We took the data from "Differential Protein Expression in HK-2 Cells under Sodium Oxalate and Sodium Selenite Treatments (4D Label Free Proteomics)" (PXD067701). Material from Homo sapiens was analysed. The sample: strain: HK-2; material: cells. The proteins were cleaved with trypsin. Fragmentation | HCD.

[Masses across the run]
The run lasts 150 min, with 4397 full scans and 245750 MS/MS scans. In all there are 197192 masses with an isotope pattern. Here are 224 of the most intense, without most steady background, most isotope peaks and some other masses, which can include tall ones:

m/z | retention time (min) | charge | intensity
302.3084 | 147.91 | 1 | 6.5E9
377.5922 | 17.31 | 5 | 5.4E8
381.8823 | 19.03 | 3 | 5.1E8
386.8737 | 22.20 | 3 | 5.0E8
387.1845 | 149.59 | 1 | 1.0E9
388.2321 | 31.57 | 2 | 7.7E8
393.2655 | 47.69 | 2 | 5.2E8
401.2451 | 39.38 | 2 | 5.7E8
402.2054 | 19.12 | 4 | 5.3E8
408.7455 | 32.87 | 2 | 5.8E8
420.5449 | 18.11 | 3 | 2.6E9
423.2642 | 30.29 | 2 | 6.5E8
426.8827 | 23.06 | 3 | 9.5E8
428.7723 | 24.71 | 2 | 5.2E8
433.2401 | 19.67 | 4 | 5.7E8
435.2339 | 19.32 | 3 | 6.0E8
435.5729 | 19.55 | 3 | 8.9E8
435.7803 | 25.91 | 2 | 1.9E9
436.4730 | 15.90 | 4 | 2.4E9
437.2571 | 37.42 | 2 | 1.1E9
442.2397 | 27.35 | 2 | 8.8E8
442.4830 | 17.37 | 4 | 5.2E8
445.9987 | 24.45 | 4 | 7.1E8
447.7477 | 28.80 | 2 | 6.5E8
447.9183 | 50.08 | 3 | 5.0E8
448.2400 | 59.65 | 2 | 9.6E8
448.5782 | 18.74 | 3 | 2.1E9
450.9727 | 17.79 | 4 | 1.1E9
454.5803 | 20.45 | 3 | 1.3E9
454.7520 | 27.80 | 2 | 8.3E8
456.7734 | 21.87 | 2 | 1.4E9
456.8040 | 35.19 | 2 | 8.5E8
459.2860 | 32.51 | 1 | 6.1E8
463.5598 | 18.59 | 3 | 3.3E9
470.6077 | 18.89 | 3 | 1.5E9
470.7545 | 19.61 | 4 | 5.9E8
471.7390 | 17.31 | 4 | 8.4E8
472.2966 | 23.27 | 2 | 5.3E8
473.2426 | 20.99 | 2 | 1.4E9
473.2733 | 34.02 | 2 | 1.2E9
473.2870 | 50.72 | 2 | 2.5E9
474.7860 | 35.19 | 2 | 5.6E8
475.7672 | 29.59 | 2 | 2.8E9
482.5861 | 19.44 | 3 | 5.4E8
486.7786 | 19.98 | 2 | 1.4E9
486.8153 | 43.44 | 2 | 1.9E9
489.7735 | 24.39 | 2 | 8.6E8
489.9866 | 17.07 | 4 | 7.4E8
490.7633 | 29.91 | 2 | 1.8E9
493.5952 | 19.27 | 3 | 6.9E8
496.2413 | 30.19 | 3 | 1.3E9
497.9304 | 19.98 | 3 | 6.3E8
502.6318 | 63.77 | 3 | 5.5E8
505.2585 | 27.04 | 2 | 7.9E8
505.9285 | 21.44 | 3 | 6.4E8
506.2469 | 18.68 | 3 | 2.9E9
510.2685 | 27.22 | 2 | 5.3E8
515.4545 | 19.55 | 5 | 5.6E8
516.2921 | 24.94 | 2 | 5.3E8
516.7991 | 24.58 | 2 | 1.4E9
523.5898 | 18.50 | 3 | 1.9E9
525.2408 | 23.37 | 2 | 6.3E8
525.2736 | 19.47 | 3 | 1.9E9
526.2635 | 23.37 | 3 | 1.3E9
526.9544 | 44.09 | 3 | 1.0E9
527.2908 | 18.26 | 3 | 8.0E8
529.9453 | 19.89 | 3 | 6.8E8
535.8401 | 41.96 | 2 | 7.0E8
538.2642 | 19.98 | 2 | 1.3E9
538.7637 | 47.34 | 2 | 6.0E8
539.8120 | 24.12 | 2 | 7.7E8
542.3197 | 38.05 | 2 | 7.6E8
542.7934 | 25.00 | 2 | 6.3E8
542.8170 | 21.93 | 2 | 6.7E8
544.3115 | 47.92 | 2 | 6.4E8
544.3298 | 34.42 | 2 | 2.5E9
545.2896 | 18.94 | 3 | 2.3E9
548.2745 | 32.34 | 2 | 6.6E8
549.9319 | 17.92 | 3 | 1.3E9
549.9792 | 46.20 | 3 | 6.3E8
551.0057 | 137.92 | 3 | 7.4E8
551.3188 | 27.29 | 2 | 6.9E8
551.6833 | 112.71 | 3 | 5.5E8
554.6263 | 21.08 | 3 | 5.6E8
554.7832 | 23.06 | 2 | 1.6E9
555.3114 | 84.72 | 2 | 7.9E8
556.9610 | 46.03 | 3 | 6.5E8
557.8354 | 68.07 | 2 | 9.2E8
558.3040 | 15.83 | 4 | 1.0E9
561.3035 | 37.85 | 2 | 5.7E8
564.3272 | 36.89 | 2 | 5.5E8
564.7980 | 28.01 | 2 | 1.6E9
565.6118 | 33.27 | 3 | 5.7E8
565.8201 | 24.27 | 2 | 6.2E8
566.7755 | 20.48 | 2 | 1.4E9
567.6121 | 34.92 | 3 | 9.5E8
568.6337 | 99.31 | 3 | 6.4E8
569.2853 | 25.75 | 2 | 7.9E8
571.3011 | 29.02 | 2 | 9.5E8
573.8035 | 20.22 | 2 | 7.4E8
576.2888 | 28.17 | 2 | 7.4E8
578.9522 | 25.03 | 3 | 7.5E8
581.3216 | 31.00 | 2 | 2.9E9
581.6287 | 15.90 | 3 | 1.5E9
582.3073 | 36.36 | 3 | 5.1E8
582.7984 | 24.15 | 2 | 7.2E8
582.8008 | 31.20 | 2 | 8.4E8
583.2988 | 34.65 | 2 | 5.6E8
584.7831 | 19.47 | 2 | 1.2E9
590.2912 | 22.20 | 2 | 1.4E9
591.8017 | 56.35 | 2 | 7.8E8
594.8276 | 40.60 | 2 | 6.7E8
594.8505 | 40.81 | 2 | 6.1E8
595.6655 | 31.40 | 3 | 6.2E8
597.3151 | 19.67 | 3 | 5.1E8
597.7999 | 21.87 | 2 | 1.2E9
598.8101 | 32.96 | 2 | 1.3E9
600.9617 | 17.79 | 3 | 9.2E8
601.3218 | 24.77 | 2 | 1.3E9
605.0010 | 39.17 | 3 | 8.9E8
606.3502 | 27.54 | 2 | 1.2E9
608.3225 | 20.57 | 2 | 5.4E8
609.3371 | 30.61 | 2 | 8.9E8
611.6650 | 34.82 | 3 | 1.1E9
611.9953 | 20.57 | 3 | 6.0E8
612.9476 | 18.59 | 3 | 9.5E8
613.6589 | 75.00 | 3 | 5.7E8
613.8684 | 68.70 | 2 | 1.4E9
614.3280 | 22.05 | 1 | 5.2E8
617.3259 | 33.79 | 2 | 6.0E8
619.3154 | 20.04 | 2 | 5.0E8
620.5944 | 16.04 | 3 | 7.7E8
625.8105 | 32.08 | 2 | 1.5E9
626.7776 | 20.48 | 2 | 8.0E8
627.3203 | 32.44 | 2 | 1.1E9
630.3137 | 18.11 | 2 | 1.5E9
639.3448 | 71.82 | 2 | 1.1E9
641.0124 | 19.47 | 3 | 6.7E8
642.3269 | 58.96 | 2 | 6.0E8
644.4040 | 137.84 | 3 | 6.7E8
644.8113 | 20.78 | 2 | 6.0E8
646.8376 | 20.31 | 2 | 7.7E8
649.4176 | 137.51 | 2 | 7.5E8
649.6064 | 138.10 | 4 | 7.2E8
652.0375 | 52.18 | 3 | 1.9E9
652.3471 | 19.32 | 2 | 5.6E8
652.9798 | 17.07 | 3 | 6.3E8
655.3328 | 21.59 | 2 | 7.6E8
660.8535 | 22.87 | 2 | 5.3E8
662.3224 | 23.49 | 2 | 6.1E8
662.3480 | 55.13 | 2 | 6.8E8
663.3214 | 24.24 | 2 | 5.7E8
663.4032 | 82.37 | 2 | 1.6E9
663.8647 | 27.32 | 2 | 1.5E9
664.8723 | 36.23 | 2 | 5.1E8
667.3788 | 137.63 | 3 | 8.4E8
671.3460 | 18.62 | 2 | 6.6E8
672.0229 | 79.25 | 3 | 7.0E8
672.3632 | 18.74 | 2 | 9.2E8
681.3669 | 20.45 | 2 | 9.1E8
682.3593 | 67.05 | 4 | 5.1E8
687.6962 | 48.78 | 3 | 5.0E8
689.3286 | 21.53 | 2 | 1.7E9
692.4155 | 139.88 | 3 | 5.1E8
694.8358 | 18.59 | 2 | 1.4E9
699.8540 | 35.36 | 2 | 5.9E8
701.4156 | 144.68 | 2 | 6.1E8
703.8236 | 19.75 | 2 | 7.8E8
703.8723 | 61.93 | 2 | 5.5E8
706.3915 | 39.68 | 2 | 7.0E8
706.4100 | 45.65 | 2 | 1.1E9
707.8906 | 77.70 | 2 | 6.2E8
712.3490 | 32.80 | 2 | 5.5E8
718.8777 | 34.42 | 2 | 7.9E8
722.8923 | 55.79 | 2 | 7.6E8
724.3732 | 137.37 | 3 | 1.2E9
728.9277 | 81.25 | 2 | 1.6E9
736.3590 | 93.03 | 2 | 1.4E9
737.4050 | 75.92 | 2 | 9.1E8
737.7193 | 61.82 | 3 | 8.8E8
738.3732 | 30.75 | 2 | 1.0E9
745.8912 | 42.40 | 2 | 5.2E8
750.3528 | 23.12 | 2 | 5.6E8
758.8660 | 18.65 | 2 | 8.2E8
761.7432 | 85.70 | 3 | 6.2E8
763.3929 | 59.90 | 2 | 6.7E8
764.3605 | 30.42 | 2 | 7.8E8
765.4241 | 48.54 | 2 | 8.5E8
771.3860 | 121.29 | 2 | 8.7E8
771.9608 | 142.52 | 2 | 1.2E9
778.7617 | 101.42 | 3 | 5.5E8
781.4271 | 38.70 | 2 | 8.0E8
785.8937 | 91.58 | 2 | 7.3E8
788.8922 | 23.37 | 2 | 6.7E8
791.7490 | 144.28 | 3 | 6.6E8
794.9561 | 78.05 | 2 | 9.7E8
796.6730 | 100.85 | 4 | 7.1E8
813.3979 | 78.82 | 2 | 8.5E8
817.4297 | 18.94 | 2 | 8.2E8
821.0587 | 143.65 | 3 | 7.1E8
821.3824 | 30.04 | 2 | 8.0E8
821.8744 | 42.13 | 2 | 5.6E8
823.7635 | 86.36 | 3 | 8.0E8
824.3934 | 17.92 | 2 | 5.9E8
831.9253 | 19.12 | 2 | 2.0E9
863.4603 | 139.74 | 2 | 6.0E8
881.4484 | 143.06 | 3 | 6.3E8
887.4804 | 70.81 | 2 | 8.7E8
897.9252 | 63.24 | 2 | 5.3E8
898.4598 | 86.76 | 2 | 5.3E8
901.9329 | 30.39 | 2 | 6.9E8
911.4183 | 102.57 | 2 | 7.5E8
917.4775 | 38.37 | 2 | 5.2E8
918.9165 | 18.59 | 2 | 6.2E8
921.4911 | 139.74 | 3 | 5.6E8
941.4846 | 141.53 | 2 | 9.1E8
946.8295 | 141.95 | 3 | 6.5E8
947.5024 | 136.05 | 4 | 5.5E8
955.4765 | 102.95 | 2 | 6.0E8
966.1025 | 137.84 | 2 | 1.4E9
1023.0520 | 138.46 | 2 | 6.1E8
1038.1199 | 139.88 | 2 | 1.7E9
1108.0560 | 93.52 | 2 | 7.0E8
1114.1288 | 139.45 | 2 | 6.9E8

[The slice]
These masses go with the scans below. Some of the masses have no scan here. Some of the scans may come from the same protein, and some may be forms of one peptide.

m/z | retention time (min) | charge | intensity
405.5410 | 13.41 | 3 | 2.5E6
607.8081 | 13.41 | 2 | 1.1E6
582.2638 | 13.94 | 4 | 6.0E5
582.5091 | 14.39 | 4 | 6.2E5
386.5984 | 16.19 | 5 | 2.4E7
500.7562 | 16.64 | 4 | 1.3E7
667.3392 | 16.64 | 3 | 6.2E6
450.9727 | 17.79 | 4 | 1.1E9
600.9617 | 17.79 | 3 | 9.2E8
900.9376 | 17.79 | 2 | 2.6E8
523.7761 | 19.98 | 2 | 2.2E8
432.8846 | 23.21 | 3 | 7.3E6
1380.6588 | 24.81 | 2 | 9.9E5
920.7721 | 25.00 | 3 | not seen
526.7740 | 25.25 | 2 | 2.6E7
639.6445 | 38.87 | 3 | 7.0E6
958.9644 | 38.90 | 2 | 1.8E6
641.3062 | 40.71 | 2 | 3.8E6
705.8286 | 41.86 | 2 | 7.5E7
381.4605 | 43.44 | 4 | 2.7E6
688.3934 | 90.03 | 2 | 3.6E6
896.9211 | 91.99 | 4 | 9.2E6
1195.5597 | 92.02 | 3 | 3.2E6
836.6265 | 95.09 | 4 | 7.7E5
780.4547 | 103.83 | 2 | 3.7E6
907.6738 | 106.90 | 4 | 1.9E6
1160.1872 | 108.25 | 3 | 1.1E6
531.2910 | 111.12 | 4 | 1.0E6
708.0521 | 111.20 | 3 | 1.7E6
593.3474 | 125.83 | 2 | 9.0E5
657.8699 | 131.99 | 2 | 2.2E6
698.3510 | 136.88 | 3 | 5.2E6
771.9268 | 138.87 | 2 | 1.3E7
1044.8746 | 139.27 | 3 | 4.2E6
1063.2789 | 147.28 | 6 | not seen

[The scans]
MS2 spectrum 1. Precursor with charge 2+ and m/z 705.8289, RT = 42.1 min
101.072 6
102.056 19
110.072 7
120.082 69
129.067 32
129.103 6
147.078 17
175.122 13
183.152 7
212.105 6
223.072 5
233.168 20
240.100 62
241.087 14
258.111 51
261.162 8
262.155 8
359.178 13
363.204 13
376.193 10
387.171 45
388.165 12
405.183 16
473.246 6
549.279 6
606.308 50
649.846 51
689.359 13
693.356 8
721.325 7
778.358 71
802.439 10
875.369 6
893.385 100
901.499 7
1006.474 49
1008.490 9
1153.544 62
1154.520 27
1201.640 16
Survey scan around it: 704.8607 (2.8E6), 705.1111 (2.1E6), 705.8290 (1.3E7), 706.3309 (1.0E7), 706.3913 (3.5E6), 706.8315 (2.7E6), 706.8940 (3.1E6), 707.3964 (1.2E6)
Ranked matches:
- EQFLDGDGWTSR (prob. 99%)
From: Calreticulin (CALR, P27797)
Peaks accounted for: 101.07 (Q immonium) | 102.06 (a1) | 120.08 (F immonium) | 175.12 (y1) | 233.17 (internal FL-CO) | 240.10 (b2-H2O) | 241.09 (b2-NH3) | 258.11 (b2) | 261.16 (internal FL) | 262.16 (y2) | 363.20 (y3) | 376.19 (internal FLD) | 387.17 (b3-H2O) | 405.18 (b3) | 549.28 (y4) | 606.31 (y5) | 778.36 (y7) | 875.37 (y8-H2O) | 893.39 (y8) | 1006.47 (y9) | 1153.54 (y10)

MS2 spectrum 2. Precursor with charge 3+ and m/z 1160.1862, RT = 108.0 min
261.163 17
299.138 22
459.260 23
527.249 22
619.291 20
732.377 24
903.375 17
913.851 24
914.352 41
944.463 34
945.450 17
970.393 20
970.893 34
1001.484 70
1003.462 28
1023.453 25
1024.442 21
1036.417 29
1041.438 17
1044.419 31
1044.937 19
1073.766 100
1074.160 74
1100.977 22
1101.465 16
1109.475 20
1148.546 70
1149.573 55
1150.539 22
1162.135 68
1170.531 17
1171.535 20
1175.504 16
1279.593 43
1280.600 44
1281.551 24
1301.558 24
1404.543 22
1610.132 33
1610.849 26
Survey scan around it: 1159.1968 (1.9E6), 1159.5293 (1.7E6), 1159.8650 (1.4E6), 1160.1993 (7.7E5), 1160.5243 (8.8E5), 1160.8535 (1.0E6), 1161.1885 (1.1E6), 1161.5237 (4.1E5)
Ranked matches:
- LFPNSLDQTDMHGDSEYNIMFGPDIC(cam)GPGTK and a sodium ion in place of a proton (+21.982 Da), position not fixed by the fragments (prob. 40%)
From: Calreticulin (CALR, P27797), if the peptide is right
Peaks accounted for: 261.16 (b2) | 299.14 (internal PNS) | 459.26 (y5) | 527.25 (internal PNSLD) | 619.29 (y6) | 732.38 (y7) | 944.46 (y9) | 1001.48 (y10) | 1148.55 (y11) | 1279.59 (y12) | 1280.60 (y12 13C)

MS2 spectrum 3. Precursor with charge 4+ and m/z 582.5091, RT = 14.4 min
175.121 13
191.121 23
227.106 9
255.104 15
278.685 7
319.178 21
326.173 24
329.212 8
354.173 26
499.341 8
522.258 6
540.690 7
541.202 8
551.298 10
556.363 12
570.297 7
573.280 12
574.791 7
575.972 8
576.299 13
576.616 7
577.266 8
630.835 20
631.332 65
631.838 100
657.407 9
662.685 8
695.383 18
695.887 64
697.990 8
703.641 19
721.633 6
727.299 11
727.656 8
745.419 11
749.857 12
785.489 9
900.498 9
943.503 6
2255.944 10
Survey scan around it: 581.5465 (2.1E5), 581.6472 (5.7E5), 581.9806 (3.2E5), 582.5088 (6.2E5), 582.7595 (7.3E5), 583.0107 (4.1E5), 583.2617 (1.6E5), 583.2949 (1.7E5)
Ranked matches:
- FASDDEHDEHDEN(deam)GATGPVKR (prob. 85%)
From: Lupus La protein (SSB, P05455)
Peaks accounted for: 175.12 (y1) | 191.12 (a2) | 278.69 (y5²⁺) | 329.21 (y6²⁺) | 499.34 (y4) | 556.36 (y5) | 657.41 (y6) | 703.64 (y19³⁺) | 900.50 (y9)

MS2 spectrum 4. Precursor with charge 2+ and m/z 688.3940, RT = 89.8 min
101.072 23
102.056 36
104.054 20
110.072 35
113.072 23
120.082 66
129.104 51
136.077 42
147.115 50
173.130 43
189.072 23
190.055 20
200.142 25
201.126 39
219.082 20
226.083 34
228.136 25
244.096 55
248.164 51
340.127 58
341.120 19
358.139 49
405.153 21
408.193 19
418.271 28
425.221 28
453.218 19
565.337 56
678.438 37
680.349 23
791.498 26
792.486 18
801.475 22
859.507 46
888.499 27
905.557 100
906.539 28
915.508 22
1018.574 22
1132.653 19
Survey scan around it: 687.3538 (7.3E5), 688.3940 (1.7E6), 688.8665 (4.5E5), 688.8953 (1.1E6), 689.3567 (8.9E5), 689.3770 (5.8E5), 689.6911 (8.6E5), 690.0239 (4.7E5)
Ranked matches:
- ENNINLIFAVTK (prob. 99%)
From: Integrin beta-5 (ITGB5, P18084)
Peaks accounted for: 102.06 (a1) | 120.08 (F immonium) | 129.10 (y1-H2O) | 147.12 (y1) | 173.13 (internal VT-CO) | 200.14 (internal NI-CO) | 201.13 (internal VT) | 226.08 (b2-H2O) | 228.14 (internal NI) | 244.10 (b2) | 248.16 (y2) | 340.13 (b3-H2O) | 358.14 (b3) | 418.27 (y4) | 453.22 (b4-H2O) | 565.34 (y5) | 678.44 (y6) | 680.35 (b6-H2O) | 791.50 (y7) | 905.56 (y8)

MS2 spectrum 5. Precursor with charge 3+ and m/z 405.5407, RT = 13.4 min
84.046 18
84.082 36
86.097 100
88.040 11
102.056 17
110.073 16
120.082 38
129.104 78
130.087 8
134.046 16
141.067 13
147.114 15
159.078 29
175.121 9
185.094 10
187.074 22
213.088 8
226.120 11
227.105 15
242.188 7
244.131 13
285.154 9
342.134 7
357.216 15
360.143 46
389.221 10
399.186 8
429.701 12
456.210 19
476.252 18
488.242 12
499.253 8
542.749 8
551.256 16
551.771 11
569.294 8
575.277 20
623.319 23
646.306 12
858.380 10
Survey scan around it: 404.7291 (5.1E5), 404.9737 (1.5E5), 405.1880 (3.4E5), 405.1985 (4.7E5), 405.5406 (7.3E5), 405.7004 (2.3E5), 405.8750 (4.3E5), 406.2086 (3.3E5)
Ranked matches:
- IKDPDASKPED (prob. 99%)
From: Calreticulin (CALR, P27797)
Peaks accounted for: 84.05 (E-H2O immonium) | 84.08 (K-NH3 immonium) | 86.10 (L/I immonium) | 88.04 (D immonium) | 102.06 (E immonium) | 134.05 (y1) | 242.19 (b2) | 285.15 (b5²⁺) | 342.13 (y3-H2O) | 357.22 (b3) | 360.14 (y3) | 429.70 (y8²⁺) | 456.21 (internal KDPD) | 488.24 (y4) | 499.25 (internal PDASK) | 542.75 (y10-NH3²⁺) | 551.26 (y10²⁺) | 569.29 (b5) | 575.28 (y5) | 623.32 (b6-NH3) | 646.31 (y6) | 858.38 (y8)

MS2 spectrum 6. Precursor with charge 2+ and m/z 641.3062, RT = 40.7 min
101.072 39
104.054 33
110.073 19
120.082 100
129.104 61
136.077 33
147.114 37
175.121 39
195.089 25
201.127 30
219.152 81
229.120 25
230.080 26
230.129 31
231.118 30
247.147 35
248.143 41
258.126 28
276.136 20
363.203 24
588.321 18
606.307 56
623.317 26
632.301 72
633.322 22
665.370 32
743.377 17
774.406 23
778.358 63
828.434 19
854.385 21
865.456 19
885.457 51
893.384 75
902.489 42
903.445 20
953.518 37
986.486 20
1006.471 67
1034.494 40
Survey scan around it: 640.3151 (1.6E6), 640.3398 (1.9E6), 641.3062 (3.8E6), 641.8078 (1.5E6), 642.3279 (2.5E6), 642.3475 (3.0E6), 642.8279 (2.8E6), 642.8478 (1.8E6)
Relative to scan 1, the neutral mass is about 129.05 Da lighter. Recurring here: that scan's y1, y3, y5, y7, y8 and y9. Moved by the same mass: that scan's b3 to 276.14 (b2 here).
Ranked matches:
- QFLDGDGWTSR (prob. 99%)
From: Calreticulin (CALR, P27797)
Peaks accounted for: 101.07 (a1) | 120.08 (F immonium) | 175.12 (y1) | 201.13 (internal LD-CO) | 229.12 (internal LD) | 230.08 (internal GDG) | 248.14 (a2) | 258.13 (b2-H2O) | 276.14 (b2) | 363.20 (y3) | 606.31 (y5) | 632.30 (prec-H2O²⁺) | 778.36 (y7) | 893.38 (y8) | 1006.47 (y9)

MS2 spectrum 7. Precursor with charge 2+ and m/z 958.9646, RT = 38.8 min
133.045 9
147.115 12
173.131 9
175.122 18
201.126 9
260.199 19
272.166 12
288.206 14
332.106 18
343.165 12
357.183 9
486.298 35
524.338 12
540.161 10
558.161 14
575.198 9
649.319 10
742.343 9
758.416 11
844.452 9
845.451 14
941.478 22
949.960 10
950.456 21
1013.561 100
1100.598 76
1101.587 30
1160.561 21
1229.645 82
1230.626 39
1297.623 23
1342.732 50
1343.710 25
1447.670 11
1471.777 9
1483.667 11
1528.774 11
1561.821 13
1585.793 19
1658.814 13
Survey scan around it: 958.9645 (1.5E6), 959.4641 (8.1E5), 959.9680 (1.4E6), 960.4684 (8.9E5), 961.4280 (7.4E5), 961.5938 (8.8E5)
Ranked matches:
- NGC(cam)GGEIESPASSFHVLR (prob. 99%)
From: Integrin beta-5 (ITGB5, P18084)
Peaks accounted for: 133.05 (C(cam) immonium) | 175.12 (y1) | 288.21 (y2) | 332.11 (b3) | 343.17 (internal SPAS) | 357.18 (internal GGEI) | 524.34 (y4) | 558.16 (b6-NH3) | 575.20 (b6) | 845.45 (y7) | 949.96 (prec-H2O²⁺) | 950.46 (prec-NH3²⁺) | 1013.56 (y9) | 1100.60 (y10) | 1229.65 (y11) | 1342.73 (y12) | 1471.78 (y13) | 1528.77 (y14) | 1585.79 (y15)

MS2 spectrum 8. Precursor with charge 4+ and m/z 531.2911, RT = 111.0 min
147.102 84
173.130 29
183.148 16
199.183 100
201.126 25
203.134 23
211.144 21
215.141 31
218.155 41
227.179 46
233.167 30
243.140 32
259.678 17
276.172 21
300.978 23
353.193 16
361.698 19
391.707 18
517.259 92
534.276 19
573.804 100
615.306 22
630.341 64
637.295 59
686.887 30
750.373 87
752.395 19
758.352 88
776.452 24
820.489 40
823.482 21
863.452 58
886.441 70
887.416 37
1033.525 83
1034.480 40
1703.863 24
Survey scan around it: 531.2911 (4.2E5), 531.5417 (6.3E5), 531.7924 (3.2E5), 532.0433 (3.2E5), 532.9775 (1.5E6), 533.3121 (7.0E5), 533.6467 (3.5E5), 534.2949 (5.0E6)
Ranked matches:
- YKETDLLILFKDDYFAK (prob. 90%)
From: Lupus La protein (SSB, P05455)
Peaks accounted for: 201.13 (y2-NH3) | 218.16 (y2) | 517.26 (y8²⁺) | 573.80 (y9²⁺) | 630.34 (y10²⁺) | 637.30 (b5) | 686.89 (y11²⁺) | 750.37 (b6) | 758.35 (y6) | 863.45 (b7) | 886.44 (y7) | 1033.53 (y8)

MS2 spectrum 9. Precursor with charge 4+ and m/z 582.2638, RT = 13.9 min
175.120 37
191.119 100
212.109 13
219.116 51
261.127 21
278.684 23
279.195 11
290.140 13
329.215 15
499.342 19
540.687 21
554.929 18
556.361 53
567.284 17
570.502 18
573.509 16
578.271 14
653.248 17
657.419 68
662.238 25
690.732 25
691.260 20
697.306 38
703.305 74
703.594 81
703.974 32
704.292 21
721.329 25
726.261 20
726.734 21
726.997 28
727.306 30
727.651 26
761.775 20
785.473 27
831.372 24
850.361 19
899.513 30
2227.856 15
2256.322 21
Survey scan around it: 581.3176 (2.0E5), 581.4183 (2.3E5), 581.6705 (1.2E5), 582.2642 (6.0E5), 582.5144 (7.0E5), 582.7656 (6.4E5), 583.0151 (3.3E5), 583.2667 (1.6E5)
Relative to scan 3, this peptide measures about 0.98 Da lighter. Shared peaks include scan 3's y1, y4, y5, y5²⁺, y6 and y6²⁺. Moved by the same mass, divided by the ion's charge: scan 3's y9 to 899.51, y19³⁺ to 703.31.
Ranked matches:
- FASDDEHDEHDENGATGPVKR (prob. 90%)
From: Lupus La protein (SSB, P05455)
Peaks accounted for: 175.12 (y1) | 191.12 (a2) | 219.12 (b2) | 278.68 (y5²⁺) | 329.22 (y6²⁺) | 499.34 (y4) | 556.36 (y5) | 657.42 (y6) | 703.31 (y19³⁺) | 727.00 (y20³⁺) | 785.47 (y8) | 899.51 (y9)

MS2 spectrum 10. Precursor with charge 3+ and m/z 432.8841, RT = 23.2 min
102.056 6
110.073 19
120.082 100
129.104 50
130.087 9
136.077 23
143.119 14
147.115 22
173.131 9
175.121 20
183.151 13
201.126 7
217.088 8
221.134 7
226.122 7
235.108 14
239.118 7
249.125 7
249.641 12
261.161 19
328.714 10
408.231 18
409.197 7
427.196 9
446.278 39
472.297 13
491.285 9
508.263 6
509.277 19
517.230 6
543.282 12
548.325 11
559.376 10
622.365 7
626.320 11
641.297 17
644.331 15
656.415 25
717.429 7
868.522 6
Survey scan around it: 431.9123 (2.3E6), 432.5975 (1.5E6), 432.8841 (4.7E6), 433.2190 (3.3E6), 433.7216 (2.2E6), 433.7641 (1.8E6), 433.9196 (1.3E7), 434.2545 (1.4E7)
Ranked matches:
- STHTVDFTFNK (prob. 99%)
From: Integrin beta-5 (ITGB5, P18084)
Peaks accounted for: 110.07 (H immonium) | 120.08 (F immonium) | 129.10 (y1-H2O) | 130.09 (y1-NH3) | 147.12 (y1) | 261.16 (y2) | 408.23 (y3) | 427.20 (b4) | 508.26 (b5-H2O) | 509.28 (y4) | 641.30 (b6)

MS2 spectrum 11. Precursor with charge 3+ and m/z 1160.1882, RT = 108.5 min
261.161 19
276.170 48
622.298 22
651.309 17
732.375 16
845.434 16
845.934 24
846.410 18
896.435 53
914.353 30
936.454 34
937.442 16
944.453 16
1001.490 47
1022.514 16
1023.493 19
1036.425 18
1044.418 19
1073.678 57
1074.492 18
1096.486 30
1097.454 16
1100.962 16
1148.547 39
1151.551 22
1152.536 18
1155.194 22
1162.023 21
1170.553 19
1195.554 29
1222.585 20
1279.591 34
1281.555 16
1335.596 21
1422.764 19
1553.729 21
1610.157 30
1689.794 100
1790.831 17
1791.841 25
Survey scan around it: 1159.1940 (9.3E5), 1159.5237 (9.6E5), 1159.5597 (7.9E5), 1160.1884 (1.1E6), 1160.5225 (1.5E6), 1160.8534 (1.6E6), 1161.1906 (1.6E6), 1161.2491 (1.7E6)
Ranked matches:
- LFPNSLDQTDMHGDSEYNIMFGPDIC(cam)GPGTK plus a sodium ion in place of a proton (+21.982 Da), site not determined (prob. 40%)
From: Calreticulin (CALR, P27797), if the peptide is right
Peaks accounted for: 261.16 (b2) | 732.38 (y7) | 937.44 (b8) | 944.45 (y9) | 1001.49 (y10) | 1148.55 (y11) | 1279.59 (y12) | 1335.60 (y24²⁺)

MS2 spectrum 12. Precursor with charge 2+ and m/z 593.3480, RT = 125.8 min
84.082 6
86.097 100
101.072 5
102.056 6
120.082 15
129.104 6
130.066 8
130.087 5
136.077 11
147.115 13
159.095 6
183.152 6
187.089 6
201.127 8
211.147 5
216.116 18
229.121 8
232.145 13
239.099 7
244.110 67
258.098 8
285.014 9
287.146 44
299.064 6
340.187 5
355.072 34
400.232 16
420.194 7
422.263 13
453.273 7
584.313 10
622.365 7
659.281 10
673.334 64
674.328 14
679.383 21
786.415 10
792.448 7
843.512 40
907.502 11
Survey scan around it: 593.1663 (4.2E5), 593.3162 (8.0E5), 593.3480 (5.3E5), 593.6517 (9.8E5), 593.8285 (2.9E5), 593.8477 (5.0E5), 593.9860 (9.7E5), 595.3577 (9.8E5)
Ranked matches:
- GWVPLEIMIK (prob. 50%)
From: Lupus La protein (SSB, P05455), if the peptide is right
Peaks accounted for: 84.08 (K-NH3 immonium) | 86.10 (L/I immonium) | 102.06 (E immonium) | 129.10 (y1-H2O) | 130.09 (y1-NH3) | 147.12 (y1) | 216.12 (a2) | 244.11 (b2) | 340.19 (internal PLE) | 453.27 (internal PLEI) | 584.31 (internal PLEIM) | 843.51 (y7)

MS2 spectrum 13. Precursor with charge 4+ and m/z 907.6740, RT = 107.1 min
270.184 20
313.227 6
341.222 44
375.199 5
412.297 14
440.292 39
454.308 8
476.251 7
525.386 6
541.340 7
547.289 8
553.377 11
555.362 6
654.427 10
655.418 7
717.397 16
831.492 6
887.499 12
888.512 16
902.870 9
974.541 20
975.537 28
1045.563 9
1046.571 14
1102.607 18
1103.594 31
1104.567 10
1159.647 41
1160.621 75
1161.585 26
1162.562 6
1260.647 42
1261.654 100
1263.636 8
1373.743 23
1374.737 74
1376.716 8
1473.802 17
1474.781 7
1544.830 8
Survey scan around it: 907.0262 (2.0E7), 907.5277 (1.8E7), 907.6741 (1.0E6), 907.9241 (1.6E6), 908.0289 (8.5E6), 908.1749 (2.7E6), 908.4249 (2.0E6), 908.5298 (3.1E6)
Ranked matches: no confident match

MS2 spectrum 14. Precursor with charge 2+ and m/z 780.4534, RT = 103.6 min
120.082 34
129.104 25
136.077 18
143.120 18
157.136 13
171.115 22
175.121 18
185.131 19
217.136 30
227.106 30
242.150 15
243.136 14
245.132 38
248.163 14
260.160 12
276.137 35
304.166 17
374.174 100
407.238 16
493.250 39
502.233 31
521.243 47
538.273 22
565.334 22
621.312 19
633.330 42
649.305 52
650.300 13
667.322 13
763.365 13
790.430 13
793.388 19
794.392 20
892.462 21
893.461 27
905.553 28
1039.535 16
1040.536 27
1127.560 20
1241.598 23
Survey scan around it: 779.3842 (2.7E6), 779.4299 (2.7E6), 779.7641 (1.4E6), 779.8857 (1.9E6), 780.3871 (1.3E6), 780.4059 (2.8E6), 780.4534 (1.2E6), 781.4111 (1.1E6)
Against scan 4, this peptide measures about 184.12 Da heavier. Recurring here: scan 4's y2, y5 and y8.
Ranked matches:
- LAENNINLIFAVTK (prob. 90%)
From: Integrin beta-5 (ITGB5, P18084)
Peaks accounted for: 120.08 (F immonium) | 129.10 (y1-H2O) | 157.14 (a2) | 185.13 (b2) | 248.16 (y2) | 565.33 (y5) | 905.55 (y8)

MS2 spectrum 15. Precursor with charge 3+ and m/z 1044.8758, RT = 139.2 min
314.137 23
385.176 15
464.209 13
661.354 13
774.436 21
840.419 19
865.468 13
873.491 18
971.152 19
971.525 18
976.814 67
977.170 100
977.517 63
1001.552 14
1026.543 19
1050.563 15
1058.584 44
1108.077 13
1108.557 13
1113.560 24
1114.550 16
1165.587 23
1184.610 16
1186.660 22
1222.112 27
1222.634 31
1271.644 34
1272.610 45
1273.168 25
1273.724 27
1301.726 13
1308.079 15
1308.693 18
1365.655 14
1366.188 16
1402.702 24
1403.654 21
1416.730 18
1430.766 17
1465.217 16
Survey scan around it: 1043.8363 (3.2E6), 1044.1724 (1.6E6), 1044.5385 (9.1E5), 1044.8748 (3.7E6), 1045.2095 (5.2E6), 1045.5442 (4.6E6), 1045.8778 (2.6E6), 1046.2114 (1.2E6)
Ranked matches:
- GFPTDATLDDIKEWLEDKGQVLNIQMR (prob. 90%)
From: Lupus La protein (SSB, P05455)
Peaks accounted for: 661.35 (y5) | 774.44 (y6) | 865.47 (y14²⁺) | 873.49 (y7) | 1001.55 (y8) | 1050.56 (y17²⁺) | 1058.58 (y9) | 1108.08 (y18²⁺) | 1165.59 (y19²⁺) | 1186.66 (y10) | 1222.11 (y20²⁺) | 1403.65 (b13) | 1430.77 (y12)

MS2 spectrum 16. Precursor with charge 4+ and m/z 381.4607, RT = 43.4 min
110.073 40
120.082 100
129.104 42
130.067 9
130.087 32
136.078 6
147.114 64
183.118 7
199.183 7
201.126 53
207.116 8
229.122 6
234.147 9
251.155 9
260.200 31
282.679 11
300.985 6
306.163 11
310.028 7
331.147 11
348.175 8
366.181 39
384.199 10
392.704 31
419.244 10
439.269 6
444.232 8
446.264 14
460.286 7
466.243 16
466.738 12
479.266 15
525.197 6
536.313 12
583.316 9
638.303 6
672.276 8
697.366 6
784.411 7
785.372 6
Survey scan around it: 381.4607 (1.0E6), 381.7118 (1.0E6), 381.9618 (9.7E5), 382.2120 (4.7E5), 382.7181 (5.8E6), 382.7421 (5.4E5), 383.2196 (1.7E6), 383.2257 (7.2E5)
Ranked matches:
- DLHILFSNHGEIK (prob. 99%)
From: Lupus La protein (SSB, P05455)
Peaks accounted for: 110.07 (H immonium) | 120.08 (F immonium) | 129.10 (y1-H2O) | 130.09 (y1-NH3) | 147.11 (y1) | 201.13 (a2) | 229.12 (b2) | 251.16 (internal LH) | 260.20 (y2) | 348.18 (b3-H2O) | 366.18 (b3) | 384.20 (y7-NH3²⁺) | 392.70 (y7²⁺) | 446.26 (y4) | 466.24 (y8²⁺) | 479.27 (b4) | 583.32 (y5) | 697.37 (y6) | 784.41 (y7)

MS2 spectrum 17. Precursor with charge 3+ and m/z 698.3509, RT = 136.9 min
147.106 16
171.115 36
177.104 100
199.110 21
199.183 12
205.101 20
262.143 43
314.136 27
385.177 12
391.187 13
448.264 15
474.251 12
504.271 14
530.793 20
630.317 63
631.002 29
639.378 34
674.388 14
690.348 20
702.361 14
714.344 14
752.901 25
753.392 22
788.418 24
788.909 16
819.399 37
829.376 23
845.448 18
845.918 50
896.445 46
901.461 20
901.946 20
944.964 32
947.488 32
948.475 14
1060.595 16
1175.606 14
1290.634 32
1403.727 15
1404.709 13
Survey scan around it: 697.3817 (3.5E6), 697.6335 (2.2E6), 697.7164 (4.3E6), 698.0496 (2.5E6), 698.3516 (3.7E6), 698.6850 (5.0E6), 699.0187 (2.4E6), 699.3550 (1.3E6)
Ranked matches:
- GFPTDATLDDIKEWLEDK (prob. 99%)
From: Lupus La protein (SSB, P05455)
Peaks accounted for: 171.12 (internal PT-CO) | 177.10 (a2) | 199.11 (internal PT) | 205.10 (b2) | 262.14 (y2) | 314.14 (internal PTD) | 385.18 (internal PTDA) | 391.19 (y3) | 474.25 (y7²⁺) | 504.27 (y4) | 530.79 (y8²⁺) | 630.32 (y16³⁺) | 690.35 (y5) | 702.36 (y11²⁺) | 752.90 (y12²⁺) | 788.42 (y13²⁺) | 819.40 (y6) | 845.92 (y14²⁺) | 896.45 (y15²⁺) | 944.96 (y16²⁺) | 947.49 (y7) | 1060.60 (y8) | 1175.61 (y9) | 1290.63 (y10) | 1403.73 (y11)

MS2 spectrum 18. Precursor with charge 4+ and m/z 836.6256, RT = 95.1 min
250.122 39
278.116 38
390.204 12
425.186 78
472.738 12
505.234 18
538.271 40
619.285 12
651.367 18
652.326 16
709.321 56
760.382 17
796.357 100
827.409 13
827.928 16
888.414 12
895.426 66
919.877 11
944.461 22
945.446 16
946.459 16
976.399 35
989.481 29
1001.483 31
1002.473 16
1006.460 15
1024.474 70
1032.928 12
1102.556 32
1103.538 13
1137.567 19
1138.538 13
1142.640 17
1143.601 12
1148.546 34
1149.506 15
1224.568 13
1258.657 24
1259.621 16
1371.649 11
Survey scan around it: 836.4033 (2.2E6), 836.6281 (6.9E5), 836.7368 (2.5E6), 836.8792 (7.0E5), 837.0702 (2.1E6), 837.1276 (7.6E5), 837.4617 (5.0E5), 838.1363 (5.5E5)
Ranked matches:
- FPNSLDQTDMHGDSEYNIMFGPDIC(cam)GPGTK (prob. 60%)
From: Calreticulin (CALR, P27797), if the peptide is right
Peaks accounted for: 472.74 (y9²⁺) | 619.29 (y6) | 944.46 (y9) | 976.40 (b17²⁺) | 1001.48 (y10) | 1032.93 (b18²⁺) | 1148.55 (y11) | 1149.51 (b10)

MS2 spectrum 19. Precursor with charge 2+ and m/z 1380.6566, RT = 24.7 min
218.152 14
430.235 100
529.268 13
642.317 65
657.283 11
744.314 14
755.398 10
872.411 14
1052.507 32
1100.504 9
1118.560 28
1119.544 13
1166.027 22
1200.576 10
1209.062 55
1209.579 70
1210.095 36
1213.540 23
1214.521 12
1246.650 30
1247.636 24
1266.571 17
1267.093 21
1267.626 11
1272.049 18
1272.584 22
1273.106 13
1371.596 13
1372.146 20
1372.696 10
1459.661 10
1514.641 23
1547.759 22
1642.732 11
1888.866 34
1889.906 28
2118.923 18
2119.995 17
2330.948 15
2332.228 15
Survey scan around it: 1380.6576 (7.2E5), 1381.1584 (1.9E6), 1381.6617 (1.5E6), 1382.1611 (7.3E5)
Ranked matches:
- IDDPTDSKPEDWDKPEHIPDPDAK (prob. 99%)
From: Calreticulin (CALR, P27797)
Peaks accounted for: 218.15 (y2) | 430.24 (y4) | 529.27 (internal PTDSK) | 642.32 (y6) | 657.28 (b6) | 744.31 (b7) | 755.40 (y7) | 872.41 (b8) | 1052.51 (y18²⁺) | 1118.56 (y10) | 1166.03 (b20²⁺) | 1200.58 (y21-NH3²⁺) | 1209.06 (y21²⁺) | 1213.54 (b11) | 1246.65 (y11) | 1266.57 (y22²⁺) | 1272.05 (b22²⁺) | 1372.15 (prec-NH3²⁺) | 1514.64 (b13) | 1547.76 (y13) | 1642.73 (b14) | 1888.87 (y16) | 2118.92 (b18)

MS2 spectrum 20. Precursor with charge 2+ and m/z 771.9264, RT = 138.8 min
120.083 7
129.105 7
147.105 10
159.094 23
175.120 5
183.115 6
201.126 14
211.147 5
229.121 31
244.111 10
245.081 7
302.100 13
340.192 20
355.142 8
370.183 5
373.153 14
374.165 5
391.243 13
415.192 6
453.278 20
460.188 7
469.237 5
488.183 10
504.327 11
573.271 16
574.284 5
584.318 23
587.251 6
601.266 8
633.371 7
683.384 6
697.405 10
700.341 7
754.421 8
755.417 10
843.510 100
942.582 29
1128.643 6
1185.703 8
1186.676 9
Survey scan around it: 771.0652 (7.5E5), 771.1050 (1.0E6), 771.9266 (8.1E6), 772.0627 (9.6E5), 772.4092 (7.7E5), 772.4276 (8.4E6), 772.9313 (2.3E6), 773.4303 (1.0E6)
Ranked matches:
- LDEGWVPLEIMIK (prob. 99%)
From: Lupus La protein (SSB, P05455)
Peaks accounted for: 129.11 (y1-H2O) | 159.09 (W immonium) | 201.13 (a2) | 211.15 (internal PL) | 229.12 (b2) | 244.11 (internal GW) | 245.08 (internal DE) | 302.10 (internal DEG) | 340.19 (internal PLE) | 355.14 (internal EGW-H2O) | 373.15 (internal EGW) | 391.24 (y3) | 415.19 (b4) | 453.28 (internal PLEI) | 488.18 (internal DEGW) | 504.33 (y4) | 573.27 (a5) | 584.32 (internal PLEIM) | 601.27 (b5) | 633.37 (y5) | 697.41 (internal PLEIMI) | 700.34 (b6) | 843.51 (y7) | 942.58 (y8)

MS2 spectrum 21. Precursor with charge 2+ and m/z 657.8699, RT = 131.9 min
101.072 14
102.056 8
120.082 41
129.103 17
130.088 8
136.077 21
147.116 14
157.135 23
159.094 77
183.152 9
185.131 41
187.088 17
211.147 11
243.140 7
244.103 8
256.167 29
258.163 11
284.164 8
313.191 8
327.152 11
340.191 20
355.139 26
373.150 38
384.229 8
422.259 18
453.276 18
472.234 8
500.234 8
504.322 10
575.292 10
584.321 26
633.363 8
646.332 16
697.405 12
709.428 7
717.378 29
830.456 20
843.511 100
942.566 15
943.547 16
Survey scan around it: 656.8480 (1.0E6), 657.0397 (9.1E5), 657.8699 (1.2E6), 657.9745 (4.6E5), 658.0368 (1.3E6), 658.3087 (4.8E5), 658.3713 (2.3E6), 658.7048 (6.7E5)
Relative to scan 20, the neutral mass is about 228.11 Da lighter. Shared peaks include scan 20's y4, y5, y7 and y8. Moved by the same mass: that scan's b5 to 373.15 (b3 here).
Ranked matches:
- EGWVPLEIMIK (prob. 99%)
From: Lupus La protein (SSB, P05455)
Peaks accounted for: 102.06 (a1) | 129.10 (y1-H2O) | 130.09 (y1-NH3) | 147.12 (y1) | 159.09 (W immonium) | 355.14 (b3-H2O) | 373.15 (b3) | 422.26 (y7²⁺) | 504.32 (y4) | 633.36 (y5) | 843.51 (y7) | 942.57 (y8)

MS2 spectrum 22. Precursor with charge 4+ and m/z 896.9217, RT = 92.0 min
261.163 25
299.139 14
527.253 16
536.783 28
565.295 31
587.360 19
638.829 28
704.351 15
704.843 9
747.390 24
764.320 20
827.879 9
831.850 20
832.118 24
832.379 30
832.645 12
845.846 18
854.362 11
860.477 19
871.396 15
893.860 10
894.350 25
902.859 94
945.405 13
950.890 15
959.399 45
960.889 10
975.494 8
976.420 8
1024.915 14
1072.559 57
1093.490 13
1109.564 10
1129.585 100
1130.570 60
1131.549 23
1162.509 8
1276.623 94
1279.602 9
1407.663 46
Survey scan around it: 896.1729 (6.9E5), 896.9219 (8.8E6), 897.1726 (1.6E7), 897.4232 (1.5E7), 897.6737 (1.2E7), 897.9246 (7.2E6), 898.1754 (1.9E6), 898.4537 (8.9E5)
Ranked matches:
- LFPNSLDQTDMHGDSEYNIMFGPDIC(cam)GPGTKK (prob. 90%)
From: Calreticulin (CALR, P27797)
Peaks accounted for: 261.16 (b2) | 299.14 (internal PNS) | 527.25 (internal PNSLD) | 536.78 (y10²⁺) | 565.30 (y11²⁺) | 587.36 (y6) | 638.83 (y12²⁺) | 704.35 (y13²⁺) | 747.39 (y7) | 860.48 (y8) | 975.49 (y9) | 1072.56 (y10) | 1129.59 (y11) | 1131.55 (b10)

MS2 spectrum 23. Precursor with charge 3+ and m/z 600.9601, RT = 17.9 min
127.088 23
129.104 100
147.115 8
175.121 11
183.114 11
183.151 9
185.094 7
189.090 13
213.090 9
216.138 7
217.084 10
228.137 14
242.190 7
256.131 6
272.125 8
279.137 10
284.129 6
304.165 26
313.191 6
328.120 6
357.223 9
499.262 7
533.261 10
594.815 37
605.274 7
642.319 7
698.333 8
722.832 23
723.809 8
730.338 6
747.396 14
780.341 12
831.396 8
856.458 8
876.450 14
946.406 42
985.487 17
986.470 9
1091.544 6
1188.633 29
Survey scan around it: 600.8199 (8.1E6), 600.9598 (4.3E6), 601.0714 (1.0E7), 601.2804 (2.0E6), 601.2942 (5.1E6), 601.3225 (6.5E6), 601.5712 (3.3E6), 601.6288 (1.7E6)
Compared with scan 5, this peptide measures about 586.26 Da heavier. Shared peaks include scan 5's b2 and b3. Moved by the same mass, divided by the ion's charge: scan 5's y3 to 946.41 (y7 here), y8²⁺ to 722.83 (y12²⁺ here).
Ranked matches:
- IKDPDASKPEDWDER (prob. 90%)
From: Calreticulin (CALR, P27797)
Peaks accounted for: 175.12 (y1) | 242.19 (b2) | 284.13 (internal PDA) | 304.17 (y2) | 313.19 (internal SKP) | 328.12 (internal DPD) | 357.22 (b3) | 605.27 (y4) | 722.83 (y12²⁺) | 780.34 (y13²⁺) | 946.41 (y7)

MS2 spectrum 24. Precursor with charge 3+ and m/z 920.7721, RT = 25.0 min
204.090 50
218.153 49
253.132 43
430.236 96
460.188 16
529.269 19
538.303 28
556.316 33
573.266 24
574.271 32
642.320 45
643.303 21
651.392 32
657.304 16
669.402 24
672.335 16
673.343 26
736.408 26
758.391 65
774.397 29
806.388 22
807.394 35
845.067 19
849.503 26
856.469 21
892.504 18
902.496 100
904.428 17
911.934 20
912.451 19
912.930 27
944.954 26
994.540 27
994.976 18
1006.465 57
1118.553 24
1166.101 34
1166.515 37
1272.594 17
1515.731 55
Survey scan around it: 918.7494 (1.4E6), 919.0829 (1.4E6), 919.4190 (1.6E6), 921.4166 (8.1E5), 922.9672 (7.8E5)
Same neutral mass as scan 19, at another charge and at about the same time. Shared peaks include that scan's y2, y4, y6 and y10.
Ranked matches:
- IDDPTDSKPEDWDKPEHIPDPDAK (prob. 60%)
From: Calreticulin (CALR, P27797), if the peptide is right
Peaks accounted for: 218.15 (y2) | 430.24 (y4) | 642.32 (y6) | 774.40 (y13²⁺) | 806.39 (y21³⁺) | 944.95 (y16²⁺) | 1118.55 (y10)

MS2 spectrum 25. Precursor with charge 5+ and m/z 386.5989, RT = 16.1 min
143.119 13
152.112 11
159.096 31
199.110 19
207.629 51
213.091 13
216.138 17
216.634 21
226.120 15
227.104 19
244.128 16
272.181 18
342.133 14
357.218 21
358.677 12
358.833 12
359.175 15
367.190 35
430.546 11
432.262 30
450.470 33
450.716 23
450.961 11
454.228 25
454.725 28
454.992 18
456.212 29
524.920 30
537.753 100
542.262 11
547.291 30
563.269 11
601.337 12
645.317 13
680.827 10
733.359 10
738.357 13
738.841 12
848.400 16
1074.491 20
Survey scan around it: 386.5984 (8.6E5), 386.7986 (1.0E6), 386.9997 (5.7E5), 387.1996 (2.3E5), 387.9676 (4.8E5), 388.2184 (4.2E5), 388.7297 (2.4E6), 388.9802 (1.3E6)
Ranked matches: none found

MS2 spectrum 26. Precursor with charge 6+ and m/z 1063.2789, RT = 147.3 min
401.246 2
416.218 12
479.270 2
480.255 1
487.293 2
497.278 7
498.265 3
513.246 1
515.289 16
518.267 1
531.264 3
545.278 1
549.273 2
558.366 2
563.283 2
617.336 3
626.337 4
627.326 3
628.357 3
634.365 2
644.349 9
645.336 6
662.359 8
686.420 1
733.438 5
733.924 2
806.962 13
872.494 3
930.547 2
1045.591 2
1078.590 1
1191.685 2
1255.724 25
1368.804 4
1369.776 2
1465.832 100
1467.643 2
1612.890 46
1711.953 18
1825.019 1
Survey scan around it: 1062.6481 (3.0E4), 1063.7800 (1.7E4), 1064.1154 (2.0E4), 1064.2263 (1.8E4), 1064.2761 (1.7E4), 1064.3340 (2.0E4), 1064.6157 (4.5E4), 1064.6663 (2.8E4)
Ranked matches: none found

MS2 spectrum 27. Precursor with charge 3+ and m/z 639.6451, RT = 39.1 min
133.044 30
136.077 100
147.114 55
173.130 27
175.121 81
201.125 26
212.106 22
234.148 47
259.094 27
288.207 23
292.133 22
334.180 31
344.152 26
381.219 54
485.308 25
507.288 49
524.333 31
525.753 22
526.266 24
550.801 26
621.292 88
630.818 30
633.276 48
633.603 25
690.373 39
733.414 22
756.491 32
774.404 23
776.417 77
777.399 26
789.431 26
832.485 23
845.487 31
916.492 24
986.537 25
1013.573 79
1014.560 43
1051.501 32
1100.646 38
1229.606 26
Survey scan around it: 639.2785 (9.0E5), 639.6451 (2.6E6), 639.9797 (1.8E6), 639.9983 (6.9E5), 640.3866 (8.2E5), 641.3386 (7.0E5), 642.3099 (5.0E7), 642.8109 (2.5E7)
The same neutral mass as scan 7, in a different charge state and at about the same time. Recurring here: scan 7's y1, y2, y4 and y9.
Ranked matches:
- NGC(cam)GGEIESPASSFHVLR (prob. 90%)
From: Integrin beta-5 (ITGB5, P18084)
Peaks accounted for: 133.04 (C(cam) immonium) | 175.12 (y1) | 288.21 (y2) | 507.29 (y9²⁺) | 524.33 (y4) | 550.80 (y10²⁺) | 845.49 (y7) | 916.49 (y8) | 1013.57 (y9) | 1229.61 (y11)

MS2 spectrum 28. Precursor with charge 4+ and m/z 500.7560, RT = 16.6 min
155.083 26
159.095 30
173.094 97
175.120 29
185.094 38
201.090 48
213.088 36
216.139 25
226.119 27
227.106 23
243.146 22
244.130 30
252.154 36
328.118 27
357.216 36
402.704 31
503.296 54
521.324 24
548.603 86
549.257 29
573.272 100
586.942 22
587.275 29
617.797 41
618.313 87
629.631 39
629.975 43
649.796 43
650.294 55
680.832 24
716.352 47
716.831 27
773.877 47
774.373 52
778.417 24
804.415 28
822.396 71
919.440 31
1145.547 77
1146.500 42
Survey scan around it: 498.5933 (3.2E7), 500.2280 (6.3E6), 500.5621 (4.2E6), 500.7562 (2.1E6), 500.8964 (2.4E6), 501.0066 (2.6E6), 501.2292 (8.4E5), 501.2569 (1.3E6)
Against scan 23, the neutral mass is about 199.14 Da heavier. Shared peaks include scan 23's b3. Moved by the same mass, divided by the ion's charge: that scan's y2 to 503.30 (y4 here), y4 to 804.42 (y6 here), y7 to 1145.55 (y9 here), y12²⁺ to 822.40 (y14²⁺ here).
Ranked matches:
- IKDPDASKPEDWDERAK (prob. 99%)
From: Calreticulin (CALR, P27797)
Peaks accounted for: 159.10 (W immonium) | 185.09 (internal DP-CO) | 213.09 (internal DP) | 227.11 (internal PE) | 243.15 (y4-H2O²⁺) | 244.13 (internal KD) | 252.15 (y4²⁺) | 328.12 (internal DPD) | 357.22 (b3) | 402.70 (y6²⁺) | 503.30 (y4) | 548.60 (y14³⁺) | 573.27 (y9²⁺) | 586.94 (y15³⁺) | 587.28 (y15³⁺ 13C) | 618.31 (y5) | 629.63 (y16³⁺) | 680.83 (y11²⁺) | 716.35 (y12²⁺) | 773.88 (y13²⁺) | 774.37 (y13²⁺ 13C) | 804.42 (y6) | 822.40 (y14²⁺) | 919.44 (y7) | 1145.55 (y9)

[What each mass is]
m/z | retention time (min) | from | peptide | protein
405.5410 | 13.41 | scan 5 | IKDPDASKPED | CALR
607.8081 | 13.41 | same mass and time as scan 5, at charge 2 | IKDPDASKPED | CALR
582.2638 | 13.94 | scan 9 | FASDDEHDEHDENGATGPVKR | SSB
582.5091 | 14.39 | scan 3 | FASDDEHDEHDEN(deam)GATGPVKR | SSB
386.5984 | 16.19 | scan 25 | unknown | -
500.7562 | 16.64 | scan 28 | IKDPDASKPEDWDERAK | CALR
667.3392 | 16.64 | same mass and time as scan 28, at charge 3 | IKDPDASKPEDWDERAK | CALR
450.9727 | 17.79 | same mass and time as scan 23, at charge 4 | IKDPDASKPEDWDER | CALR
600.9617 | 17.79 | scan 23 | IKDPDASKPEDWDER | CALR
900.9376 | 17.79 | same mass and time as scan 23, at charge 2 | IKDPDASKPEDWDER | CALR
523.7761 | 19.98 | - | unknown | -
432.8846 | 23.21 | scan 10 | STHTVDFTFNK | ITGB5
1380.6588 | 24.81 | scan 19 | IDDPTDSKPEDWDKPEHIPDPDAK | CALR
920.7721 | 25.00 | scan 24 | IDDPTDSKPEDWDKPEHIPDPDAK (uncertain) | CALR, if the peptide is right
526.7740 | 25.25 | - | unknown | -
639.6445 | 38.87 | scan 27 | NGC(cam)GGEIESPASSFHVLR | ITGB5
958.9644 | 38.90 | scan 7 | NGC(cam)GGEIESPASSFHVLR | ITGB5
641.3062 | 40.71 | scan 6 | QFLDGDGWTSR | CALR
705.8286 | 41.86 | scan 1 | EQFLDGDGWTSR | CALR
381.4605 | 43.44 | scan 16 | DLHILFSNHGEIK | SSB
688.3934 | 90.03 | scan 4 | ENNINLIFAVTK | ITGB5
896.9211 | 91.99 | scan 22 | LFPNSLDQTDMHGDSEYNIMFGPDIC(cam)GPGTKK | CALR
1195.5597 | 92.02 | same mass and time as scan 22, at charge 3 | LFPNSLDQTDMHGDSEYNIMFGPDIC(cam)GPGTKK | CALR
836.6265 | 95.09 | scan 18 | FPNSLDQTDMHGDSEYNIMFGPDIC(cam)GPGTK (uncertain) | CALR, if the peptide is right
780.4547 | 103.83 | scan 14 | LAENNINLIFAVTK | ITGB5
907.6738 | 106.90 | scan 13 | unknown | -
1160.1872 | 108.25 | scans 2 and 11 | LFPNSLDQTDMHGDSEYNIMFGPDIC(cam)GPGTK, carrying a sodium ion in place of a proton (+21.982 Da) at an undetermined site (only a guess) | CALR, if the peptide is right
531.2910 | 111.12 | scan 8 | YKETDLLILFKDDYFAK | SSB
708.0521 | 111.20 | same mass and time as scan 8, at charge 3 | YKETDLLILFKDDYFAK | SSB
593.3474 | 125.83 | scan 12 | GWVPLEIMIK (uncertain) | SSB, if the peptide is right
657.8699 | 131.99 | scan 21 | EGWVPLEIMIK | SSB
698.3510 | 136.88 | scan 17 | GFPTDATLDDIKEWLEDK | SSB
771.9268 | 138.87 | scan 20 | LDEGWVPLEIMIK | SSB
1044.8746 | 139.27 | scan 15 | GFPTDATLDDIKEWLEDKGQVLNIQMR | SSB
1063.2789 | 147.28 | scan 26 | unknown | -

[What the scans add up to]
- Scans 1, 5, 6, 19, 22, 23 and 28: 7 peptides of Calreticulin (CALR, P27797). These scans cover residues 25-36, 112-143 and 208-248 of its 417 residues. Scans 2, 11, 18 and 24 may belong here too.
- Scans 3, 8, 9, 15, 16, 17, 20 and 21: 7 peptides of Lupus La protein (SSB, P05455). These scans cover residues 42-54, 117-143, 175-191, 248-260 and 364-384 of its 408 residues. Scan 12 may belong here too.
- Scans 4, 7, 10, 14 and 27: 4 peptides of Integrin beta-5 (ITGB5, P18084). These scans cover residues 73-90, 326-339 and 779-789 of its 799 residues.